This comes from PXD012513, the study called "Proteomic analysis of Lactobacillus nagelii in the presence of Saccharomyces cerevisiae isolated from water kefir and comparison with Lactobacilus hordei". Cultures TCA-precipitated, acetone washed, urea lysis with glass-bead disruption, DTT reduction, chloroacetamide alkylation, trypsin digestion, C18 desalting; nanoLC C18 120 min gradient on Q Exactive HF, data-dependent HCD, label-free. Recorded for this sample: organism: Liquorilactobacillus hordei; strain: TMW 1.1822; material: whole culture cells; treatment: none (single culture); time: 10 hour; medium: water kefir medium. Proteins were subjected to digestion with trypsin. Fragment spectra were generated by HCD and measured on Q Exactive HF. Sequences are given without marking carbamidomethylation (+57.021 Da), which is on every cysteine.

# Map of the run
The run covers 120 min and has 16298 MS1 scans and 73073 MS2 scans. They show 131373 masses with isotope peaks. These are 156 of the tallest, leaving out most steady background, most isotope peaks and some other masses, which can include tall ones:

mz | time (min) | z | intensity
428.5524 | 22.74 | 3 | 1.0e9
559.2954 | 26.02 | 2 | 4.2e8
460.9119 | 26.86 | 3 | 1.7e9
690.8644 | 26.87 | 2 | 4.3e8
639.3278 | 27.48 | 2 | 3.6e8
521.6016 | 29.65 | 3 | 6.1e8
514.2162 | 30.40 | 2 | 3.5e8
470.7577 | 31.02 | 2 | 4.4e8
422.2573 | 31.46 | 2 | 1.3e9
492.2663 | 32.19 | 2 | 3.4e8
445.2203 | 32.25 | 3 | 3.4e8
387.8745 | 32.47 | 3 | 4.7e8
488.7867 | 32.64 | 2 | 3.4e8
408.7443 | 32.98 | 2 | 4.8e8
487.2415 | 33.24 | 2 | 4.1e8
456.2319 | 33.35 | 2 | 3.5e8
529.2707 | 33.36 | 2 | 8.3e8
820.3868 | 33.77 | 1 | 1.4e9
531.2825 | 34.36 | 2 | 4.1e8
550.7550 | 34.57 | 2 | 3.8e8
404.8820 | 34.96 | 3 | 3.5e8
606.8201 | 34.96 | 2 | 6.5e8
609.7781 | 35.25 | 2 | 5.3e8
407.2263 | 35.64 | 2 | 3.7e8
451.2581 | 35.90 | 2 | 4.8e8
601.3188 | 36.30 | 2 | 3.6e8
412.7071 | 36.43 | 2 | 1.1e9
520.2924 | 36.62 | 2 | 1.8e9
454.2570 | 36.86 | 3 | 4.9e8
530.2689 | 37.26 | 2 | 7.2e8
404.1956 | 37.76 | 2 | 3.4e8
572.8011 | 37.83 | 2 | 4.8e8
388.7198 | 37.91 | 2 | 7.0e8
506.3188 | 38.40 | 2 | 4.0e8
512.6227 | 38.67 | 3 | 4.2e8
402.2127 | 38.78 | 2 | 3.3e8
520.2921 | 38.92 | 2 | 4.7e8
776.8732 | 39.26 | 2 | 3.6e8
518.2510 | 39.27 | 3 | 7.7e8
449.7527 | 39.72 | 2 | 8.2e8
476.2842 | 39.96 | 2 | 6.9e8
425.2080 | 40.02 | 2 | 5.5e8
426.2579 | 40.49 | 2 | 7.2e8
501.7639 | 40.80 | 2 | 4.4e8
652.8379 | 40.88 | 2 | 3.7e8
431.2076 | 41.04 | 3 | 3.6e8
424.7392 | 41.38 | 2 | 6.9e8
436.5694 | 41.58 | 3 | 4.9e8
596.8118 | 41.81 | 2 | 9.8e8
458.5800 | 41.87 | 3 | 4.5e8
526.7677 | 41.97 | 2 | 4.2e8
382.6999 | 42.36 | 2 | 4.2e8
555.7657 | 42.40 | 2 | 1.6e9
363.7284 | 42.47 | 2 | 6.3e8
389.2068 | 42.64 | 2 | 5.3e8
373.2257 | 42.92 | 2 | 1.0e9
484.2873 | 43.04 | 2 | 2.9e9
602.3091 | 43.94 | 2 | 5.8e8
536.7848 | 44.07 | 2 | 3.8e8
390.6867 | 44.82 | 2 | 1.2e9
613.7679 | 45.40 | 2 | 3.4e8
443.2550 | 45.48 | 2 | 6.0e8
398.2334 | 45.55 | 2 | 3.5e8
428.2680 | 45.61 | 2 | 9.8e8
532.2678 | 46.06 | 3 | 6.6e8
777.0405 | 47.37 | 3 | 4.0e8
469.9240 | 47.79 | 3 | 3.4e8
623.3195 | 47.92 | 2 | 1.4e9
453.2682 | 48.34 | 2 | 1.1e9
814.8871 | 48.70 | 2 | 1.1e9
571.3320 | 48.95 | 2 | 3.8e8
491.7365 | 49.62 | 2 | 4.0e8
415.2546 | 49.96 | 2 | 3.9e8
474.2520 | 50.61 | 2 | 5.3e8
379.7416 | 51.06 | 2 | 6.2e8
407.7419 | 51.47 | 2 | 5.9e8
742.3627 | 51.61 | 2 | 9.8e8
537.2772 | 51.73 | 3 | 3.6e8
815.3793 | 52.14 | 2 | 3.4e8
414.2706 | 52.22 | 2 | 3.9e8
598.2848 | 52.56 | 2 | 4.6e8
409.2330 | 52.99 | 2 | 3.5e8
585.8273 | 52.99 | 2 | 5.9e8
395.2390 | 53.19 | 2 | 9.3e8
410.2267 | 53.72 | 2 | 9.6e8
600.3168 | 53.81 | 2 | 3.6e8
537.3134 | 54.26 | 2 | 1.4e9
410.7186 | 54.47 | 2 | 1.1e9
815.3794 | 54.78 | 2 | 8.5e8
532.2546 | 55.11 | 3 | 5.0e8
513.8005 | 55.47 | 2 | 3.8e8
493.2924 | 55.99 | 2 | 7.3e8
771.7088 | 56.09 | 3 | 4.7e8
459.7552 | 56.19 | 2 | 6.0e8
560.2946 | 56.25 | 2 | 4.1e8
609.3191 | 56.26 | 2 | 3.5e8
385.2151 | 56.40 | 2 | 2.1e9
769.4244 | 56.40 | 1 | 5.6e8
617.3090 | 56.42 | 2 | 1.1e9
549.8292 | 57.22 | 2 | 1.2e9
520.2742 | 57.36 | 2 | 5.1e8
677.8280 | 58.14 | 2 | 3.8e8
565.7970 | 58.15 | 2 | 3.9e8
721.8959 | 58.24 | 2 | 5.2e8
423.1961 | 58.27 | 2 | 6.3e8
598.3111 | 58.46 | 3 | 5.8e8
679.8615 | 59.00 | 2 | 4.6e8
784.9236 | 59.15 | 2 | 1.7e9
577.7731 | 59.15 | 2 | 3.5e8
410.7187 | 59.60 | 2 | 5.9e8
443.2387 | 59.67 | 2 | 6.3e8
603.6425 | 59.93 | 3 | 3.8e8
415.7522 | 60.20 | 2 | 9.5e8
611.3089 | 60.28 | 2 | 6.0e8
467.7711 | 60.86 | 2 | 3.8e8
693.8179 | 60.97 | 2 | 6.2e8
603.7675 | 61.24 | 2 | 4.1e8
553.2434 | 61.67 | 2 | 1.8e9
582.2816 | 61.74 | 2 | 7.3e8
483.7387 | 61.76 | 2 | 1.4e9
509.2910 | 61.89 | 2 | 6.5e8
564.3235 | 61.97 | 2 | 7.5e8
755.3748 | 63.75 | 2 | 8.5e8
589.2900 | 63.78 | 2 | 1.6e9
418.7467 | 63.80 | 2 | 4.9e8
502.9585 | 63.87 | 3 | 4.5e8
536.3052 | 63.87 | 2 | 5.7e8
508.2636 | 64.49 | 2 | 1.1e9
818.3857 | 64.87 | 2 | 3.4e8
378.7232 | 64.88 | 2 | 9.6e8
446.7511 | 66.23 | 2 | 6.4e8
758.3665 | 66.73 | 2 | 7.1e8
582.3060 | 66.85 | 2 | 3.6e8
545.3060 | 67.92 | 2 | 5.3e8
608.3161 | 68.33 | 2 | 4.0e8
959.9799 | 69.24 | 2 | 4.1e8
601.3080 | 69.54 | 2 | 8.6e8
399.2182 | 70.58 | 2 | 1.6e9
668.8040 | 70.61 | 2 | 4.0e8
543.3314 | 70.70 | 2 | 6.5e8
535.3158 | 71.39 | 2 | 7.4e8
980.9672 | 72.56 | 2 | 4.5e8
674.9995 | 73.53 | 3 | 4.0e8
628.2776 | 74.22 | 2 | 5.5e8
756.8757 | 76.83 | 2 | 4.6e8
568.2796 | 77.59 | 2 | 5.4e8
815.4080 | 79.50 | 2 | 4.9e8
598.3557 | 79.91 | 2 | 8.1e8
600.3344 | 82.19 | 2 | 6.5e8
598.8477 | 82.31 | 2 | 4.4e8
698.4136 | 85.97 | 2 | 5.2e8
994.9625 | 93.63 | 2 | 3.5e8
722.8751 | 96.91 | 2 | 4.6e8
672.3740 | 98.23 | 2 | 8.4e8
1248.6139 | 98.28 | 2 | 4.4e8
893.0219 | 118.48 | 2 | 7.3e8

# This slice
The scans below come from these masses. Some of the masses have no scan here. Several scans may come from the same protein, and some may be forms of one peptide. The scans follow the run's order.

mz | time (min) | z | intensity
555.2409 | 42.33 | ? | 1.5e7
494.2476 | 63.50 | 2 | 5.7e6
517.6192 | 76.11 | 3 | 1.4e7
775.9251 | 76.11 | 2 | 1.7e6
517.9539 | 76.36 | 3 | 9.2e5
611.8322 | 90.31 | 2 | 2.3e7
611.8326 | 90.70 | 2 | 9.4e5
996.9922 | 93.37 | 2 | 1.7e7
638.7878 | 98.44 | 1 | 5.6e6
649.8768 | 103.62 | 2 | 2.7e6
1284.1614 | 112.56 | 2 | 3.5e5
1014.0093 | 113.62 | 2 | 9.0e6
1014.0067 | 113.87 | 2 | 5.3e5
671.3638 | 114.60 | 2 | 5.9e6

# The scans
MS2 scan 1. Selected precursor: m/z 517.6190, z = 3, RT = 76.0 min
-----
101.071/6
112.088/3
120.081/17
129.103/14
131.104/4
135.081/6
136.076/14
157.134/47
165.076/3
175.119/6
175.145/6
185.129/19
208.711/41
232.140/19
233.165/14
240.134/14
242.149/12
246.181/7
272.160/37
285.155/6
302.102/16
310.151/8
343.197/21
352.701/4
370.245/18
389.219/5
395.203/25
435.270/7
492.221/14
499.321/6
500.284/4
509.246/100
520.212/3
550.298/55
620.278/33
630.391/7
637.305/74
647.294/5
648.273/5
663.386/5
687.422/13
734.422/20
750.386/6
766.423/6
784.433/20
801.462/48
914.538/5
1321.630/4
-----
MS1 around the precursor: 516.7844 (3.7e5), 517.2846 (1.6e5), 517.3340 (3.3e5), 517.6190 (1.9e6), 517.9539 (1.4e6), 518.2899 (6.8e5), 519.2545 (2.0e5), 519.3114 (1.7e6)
Fragment annotation: y1 (175.119); y2 (232.140); y3 (395.203); y4 (509.246); y5 (637.305); y6 (750.386); b3 (370.245); b5 (630.391); b6 (687.422); b7 (801.462); b8 (914.538); y4-NH3 (492.221); y5-NH3 (620.278); b4-NH3 (500.284); b7-NH3 (784.433); int LQ (242.149); int LGN (285.155); int LQF (389.219); Q immonium (101.071); R-NH3 immonium (112.088); F immonium (120.081); Y immonium (136.076)
Best candidate: KLQFLGNIQNYGR
Confidence: firm

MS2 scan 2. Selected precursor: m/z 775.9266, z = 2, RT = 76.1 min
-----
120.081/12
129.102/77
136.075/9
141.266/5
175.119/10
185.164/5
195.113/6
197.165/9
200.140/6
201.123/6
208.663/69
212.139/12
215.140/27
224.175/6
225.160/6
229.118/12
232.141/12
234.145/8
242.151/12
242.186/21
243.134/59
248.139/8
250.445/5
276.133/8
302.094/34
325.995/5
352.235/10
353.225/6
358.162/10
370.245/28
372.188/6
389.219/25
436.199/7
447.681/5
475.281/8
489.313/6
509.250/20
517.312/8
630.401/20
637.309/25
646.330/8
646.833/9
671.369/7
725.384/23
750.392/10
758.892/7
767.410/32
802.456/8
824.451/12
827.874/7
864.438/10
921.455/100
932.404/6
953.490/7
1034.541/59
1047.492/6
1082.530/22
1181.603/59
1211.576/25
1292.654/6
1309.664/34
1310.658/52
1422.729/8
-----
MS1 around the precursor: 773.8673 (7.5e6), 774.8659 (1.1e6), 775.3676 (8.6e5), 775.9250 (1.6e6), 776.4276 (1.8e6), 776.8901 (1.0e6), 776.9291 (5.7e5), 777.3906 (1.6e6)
Same neutral mass as scan 1, at another charge and at about the same time. The peaks in common include scan 1's b3, b5, y1, y2, y4, y5 and y6.
Fragment annotation: y1 (175.119); y2 (232.141); y4 (509.250); y5 (637.309); y6 (750.392); y7 (864.438); y8 (921.455); y9 (1034.541); y10 (1181.603); y11 (1309.664); y12 (1422.729); b2 (242.186); b3 (370.245); b4 (517.312); b5 (630.401); y11-NH3 (1292.654); y11-NH3²⁺ (646.833); b2-H2O (224.175); b2-NH3 (225.160); b3-H2O (352.235); b3-NH3 (353.225); parent-NH3²⁺ (767.410); int LQ (242.151); int QF-CO (248.139); int QF (276.133); int LQF (389.219); F immonium (120.081); Y immonium (136.075)
Best candidate: KLQFLGNIQNYGR
Confidence: firm
Likely also present: LEVEEEVSYIQSK, 2+, precursor 776.89. Ions: y2 (234.145); b2 (243.134); y6 (725.384); y7 (824.451); y8 (953.490); y10 (1211.576); y11 (1310.658)

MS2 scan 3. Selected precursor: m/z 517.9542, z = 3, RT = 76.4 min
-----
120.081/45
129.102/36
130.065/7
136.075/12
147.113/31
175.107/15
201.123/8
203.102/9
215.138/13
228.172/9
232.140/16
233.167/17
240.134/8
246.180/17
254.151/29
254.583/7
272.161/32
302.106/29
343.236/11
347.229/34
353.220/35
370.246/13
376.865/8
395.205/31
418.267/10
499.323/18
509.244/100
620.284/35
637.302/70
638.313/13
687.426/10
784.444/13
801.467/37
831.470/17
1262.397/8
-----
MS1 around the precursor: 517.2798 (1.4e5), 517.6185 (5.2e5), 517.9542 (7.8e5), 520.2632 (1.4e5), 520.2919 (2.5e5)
Fragment annotation: y2 (232.140); y3 (395.205); y4 (509.244); y5 (637.302); b3 (370.246); b6 (687.426); b7 (801.467); y5-NH3 (620.284); b3-NH3 (353.220); b7-NH3 (784.444); F immonium (120.081); Y immonium (136.075)
Best candidate: KLQFLGNIQNYGR isolated at M+1
Confidence: firm

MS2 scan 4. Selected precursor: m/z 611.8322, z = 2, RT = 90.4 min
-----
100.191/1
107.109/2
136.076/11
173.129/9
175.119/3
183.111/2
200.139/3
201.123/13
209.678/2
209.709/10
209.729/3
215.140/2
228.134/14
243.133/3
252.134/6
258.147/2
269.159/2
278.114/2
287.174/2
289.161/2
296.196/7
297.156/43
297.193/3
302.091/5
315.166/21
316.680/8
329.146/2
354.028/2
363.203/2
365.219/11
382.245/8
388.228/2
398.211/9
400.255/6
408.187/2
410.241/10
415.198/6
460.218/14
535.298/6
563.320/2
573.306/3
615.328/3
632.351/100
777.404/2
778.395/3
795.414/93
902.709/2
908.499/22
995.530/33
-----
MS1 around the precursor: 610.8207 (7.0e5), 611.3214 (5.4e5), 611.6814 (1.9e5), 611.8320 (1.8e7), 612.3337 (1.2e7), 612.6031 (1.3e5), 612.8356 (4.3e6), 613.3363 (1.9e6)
Fragment annotation: y1 (175.119); y2 (289.161); y3 (388.228); y4 (535.298); y5 (632.351); y5²⁺ (316.680); y6 (795.414); y6²⁺ (398.211); y7 (908.499); y8 (995.530); b3 (228.134); b4 (315.166); y5-NH3 (615.328); y6-NH3 (778.395); b4-H2O (297.156); b5-H2O (410.241); b6-H2O (573.306); a3 (200.139); a4 (287.174); int IS-CO (173.129); int IS-H2O (183.111); int IS (201.123); int GIS (258.147); Y immonium (136.076)
Best candidate: GGISIYPFVNR
Confidence: firm

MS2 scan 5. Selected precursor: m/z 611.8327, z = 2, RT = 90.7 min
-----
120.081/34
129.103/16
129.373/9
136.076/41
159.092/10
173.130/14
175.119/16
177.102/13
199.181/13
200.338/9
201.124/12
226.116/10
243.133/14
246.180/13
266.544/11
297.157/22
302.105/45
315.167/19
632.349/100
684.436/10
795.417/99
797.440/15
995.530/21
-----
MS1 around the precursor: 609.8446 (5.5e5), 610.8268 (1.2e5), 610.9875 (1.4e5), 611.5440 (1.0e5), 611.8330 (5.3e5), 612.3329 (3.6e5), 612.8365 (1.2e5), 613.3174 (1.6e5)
Same precursor as scan 4 and at about the same time. The peaks in common include scan 4's b4, y1, y5, y6 and y8.
Fragment annotation: y1 (175.119); y5 (632.349); y6 (795.417); y8 (995.530); b4 (315.167); b4-H2O (297.157); int IS-CO (173.130); int IS (201.124); F immonium (120.081); Y immonium (136.076)
Best candidate: GGISIYPFVNR
Confidence: firm

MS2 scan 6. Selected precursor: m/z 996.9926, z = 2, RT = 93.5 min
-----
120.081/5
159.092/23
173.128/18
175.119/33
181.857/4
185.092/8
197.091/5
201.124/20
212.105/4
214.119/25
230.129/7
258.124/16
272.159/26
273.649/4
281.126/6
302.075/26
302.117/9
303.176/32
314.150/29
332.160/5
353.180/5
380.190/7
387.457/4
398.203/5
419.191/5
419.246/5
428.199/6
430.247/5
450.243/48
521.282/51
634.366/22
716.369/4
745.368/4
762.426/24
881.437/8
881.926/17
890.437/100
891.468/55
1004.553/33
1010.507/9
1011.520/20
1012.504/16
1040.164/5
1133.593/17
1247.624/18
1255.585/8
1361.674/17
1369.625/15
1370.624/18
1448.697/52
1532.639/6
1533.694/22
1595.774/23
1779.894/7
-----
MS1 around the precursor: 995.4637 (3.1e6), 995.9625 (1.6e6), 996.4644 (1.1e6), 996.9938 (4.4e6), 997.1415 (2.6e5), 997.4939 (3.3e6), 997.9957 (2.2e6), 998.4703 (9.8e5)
Fragment annotation: y1 (175.119); y2 (303.176); y3 (450.243); y4 (521.282); y5 (634.366); y6 (762.426); y7 (891.468); y8 (1004.553); y9 (1133.593); y10 (1247.624); y11 (1361.674); y12 (1448.697); y13 (1595.774); y15²⁺ (890.437); b2 (214.119); b4 (398.203); y15-H2O²⁺ (881.437); y15-NH3²⁺ (881.926); b2-NH3 (197.091); b4-H2O (380.190); int PS (185.092); int NP (212.105); int PSF-H2O (314.150); int PSF (332.160); int PSFS (419.191); F immonium (120.081)
Best candidate: VNPSFSNNEIEQLAFQR
Confidence: firm

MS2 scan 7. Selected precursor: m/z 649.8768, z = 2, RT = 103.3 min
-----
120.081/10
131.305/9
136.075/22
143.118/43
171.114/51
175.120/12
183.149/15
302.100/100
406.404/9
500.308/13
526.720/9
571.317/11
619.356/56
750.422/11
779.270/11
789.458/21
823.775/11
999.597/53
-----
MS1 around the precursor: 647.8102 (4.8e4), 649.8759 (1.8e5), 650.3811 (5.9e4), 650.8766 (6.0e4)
Fragment annotation: y1 (175.120); y5 (619.356); y7 (789.458); y9 (999.597); y9²⁺ (500.308); b2 (171.114); a2 (143.118); F immonium (120.081)
Best candidate: AVEPLGLPFISR
Confidence: good

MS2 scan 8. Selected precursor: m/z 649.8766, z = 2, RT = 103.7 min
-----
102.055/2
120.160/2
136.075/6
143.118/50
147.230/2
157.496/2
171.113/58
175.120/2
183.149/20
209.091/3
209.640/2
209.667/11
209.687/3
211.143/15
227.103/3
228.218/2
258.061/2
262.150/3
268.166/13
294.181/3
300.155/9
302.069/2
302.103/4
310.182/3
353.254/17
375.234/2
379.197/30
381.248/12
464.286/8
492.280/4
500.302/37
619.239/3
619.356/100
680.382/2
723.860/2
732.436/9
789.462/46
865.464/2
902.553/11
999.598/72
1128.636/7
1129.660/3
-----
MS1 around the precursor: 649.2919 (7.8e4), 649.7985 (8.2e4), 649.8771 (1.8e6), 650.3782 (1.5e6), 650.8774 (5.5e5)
The same precursor as scan 7 and at about the same time. Shared peaks include that scan's b2, y1, y5, y7, y9 and y9²⁺.
Fragment annotation: y1 (175.120); y2 (262.150); y3 (375.234); y5 (619.356); y6 (732.436); y7 (789.462); y8 (902.553); y9 (999.598); y9²⁺ (500.302); y10 (1128.636); b2 (171.113); b3 (300.155); b4-H2O (379.197); b5-H2O (492.280); a2 (143.118); int PL-CO (183.149); int EP-H2O (209.091); int PL (211.143); int EP (227.103); int PLG (268.166); int PLGL (381.248); E immonium (102.055)
Best candidate: AVEPLGLPFISR
Confidence: firm

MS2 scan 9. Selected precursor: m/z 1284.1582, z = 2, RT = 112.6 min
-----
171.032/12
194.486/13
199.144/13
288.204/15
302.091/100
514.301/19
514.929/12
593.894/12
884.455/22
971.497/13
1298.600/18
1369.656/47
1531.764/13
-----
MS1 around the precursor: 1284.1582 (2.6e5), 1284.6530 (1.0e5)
Fragment annotation: y2 (288.204); y4 (514.301); y8 (884.455); y11 (1298.600); y12 (1369.656); b2 (199.144); b9 (971.497)
Best candidate: VVLTDLDNTLIAWNNPDGTPELR isolated at M+1
Confidence: fair
Lower-ranked matches: VVLTDLDN[+0.9840]TLIAWNNPDGTPELR [speculative]
Either deamidation, or the instrument picked a heavier isotope.

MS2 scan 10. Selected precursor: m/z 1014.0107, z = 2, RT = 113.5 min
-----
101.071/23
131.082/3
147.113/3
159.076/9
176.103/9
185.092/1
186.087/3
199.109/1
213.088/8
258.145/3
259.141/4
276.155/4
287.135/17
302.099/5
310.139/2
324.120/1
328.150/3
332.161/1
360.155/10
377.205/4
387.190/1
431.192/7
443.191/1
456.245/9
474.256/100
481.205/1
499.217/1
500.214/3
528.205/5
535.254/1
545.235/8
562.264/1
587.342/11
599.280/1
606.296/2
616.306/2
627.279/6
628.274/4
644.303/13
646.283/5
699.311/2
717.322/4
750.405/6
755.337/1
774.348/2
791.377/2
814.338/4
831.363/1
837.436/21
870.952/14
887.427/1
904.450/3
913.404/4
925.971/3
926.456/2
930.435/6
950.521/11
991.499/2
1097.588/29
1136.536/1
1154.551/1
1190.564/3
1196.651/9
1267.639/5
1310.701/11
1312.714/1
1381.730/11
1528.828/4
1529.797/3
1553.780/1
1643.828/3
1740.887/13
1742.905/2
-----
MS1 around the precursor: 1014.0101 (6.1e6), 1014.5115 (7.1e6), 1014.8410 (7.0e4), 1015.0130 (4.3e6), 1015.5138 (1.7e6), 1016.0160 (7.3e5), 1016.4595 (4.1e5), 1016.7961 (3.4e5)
Fragment annotation: y1 (147.113); y2 (276.155); y3 (377.205); y4 (474.256); y5 (587.342); y6 (750.405); y7 (837.436); y8 (950.521); y9 (1097.588); y10 (1196.651); y11 (1310.701); y12 (1381.730); y14 (1643.828); y15 (1740.887); y15²⁺ (870.952); b2 (159.076); b3 (287.135); b5 (499.217); b6 (646.283); b7 (717.322); b8 (831.363); b9 (930.435); b14 (1553.780); y2-H2O (258.145); y4-H2O (456.245); y16-H2O²⁺ (925.971); y16-NH3²⁺ (926.456); b5-H2O (481.205); b6-H2O (628.274); b7-H2O (699.311); b8-NH3 (814.338); b9-NH3 (913.404); a2 (131.082); a3 (259.141); int PD-CO (185.092); int GQ (186.087); int PT (199.109); int PD (213.088); int PTE-H2O (310.139); int PTE (328.150); int PDF (360.155); int PDFA (431.192); int PDFAN (545.235); int PDFANV (644.303); Q immonium (101.071)
Best candidate: TGQPDFANVFISYIPTEK
Confidence: firm

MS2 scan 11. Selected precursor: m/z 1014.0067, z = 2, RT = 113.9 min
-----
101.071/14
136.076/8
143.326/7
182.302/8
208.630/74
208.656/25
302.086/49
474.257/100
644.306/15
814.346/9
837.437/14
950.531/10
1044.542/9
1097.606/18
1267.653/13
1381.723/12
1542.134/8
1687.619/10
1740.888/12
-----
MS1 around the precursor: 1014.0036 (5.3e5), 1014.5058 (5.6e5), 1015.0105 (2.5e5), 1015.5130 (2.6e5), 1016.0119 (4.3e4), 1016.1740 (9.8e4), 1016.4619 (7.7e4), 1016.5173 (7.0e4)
Same precursor as scan 10 and at about the same time. The peaks in common include that scan's y4, y7, y8, y9, y12 and y15.
Fragment annotation: y4 (474.257); y7 (837.437); y8 (950.531); y9 (1097.606); y12 (1381.723); y15 (1740.888); b8-NH3 (814.346); int PDFANV (644.306); Q immonium (101.071); Y immonium (136.076)
Best candidate: TGQPDFANVFISYIPTEK
Confidence: good

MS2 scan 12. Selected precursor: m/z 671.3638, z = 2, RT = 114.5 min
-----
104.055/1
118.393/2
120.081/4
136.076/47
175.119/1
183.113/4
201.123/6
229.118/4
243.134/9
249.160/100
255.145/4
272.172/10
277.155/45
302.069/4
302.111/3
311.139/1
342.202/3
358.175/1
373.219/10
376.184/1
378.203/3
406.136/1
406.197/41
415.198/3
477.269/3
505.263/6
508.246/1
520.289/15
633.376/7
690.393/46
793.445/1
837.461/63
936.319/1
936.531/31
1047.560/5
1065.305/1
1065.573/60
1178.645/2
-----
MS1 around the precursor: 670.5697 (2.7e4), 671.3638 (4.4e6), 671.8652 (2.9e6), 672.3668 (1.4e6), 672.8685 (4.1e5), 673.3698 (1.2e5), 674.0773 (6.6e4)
Fragment annotation: y1 (175.119); y2 (272.172); y3 (373.219); y4 (520.289); y5 (633.376); y6 (690.393); y7 (837.461); y8 (936.531); y9 (1065.573); b2 (277.155); b3 (406.197); b4 (505.263); y2-NH3 (255.145); y9-H2O (1047.560); a2 (249.160); a3 (378.203); a4 (477.269); int EV-CO (201.123); int EV (229.118); int IE (243.134); int IEV (342.202); int EVF-H2O (358.175); int EVF (376.184); F immonium (120.081); Y immonium (136.076)
Best candidate: YIEVFGLFTPR
Confidence: firm

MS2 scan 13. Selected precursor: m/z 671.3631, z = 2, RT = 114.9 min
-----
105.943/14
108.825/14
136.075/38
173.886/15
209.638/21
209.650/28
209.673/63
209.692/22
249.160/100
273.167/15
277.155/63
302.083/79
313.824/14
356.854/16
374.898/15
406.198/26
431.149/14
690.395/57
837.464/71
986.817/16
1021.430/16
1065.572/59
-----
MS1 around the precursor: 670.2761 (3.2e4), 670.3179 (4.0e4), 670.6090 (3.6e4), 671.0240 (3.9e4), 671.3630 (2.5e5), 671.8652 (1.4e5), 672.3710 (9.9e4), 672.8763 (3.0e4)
Same precursor as scan 12 and at about the same time. Shared peaks include that scan's b2, b3, y6, y7 and y9.
Fragment annotation: y6 (690.395); y7 (837.464); y9 (1065.572); b2 (277.155); b3 (406.198); a2 (249.160); Y immonium (136.075)
Best candidate: YIEVFGLFTPR
Confidence: good

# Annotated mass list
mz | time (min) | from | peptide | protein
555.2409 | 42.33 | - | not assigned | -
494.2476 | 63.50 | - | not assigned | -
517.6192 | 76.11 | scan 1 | KLQFLGNIQNYGR | queF
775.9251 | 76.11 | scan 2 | KLQFLGNIQNYGR | queF
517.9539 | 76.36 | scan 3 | KLQFLGNIQNYGR isolated at M+1 | queF
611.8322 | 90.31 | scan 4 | GGISIYPFVNR | queF
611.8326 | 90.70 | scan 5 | GGISIYPFVNR | queF
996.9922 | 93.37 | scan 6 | VNPSFSNNEIEQLAFQR | queF
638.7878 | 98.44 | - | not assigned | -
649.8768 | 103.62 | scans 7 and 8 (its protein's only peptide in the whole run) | AVEPLGLPFISR | HAD family hydrolase (A0A3Q8CYV7) (rests on one peptide)
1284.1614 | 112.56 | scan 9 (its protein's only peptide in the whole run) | VVLTDLDNTLIAWNNPDGTPELR isolated at M+1 (uncertain) | HAD family hydrolase (A0A3Q8CYV7) (rests on one peptide)
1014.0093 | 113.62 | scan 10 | TGQPDFANVFISYIPTEK | queF
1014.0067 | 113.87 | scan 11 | TGQPDFANVFISYIPTEK | queF
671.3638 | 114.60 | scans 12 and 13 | YIEVFGLFTPR | queF

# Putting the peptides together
- Scans 1, 2, 3, 4, 5, 6, 10, 11, 12 and 13: 5 peptides of NADPH-dependent 7-cyano-7-deazaguanine reductase (queF, A0A3S6QVR3, Liquorilactobacillus hordei). These scans cover residues 64-81 and 121-172 of its 175 residues.
- Scans 7, 8 and 9: 2 peptides of HAD family hydrolase (BSQ49_07875, A0A3Q8CYV7, Liquorilactobacillus hordei). These scans cover residues 29-51 and 78-89 of its 177 residues.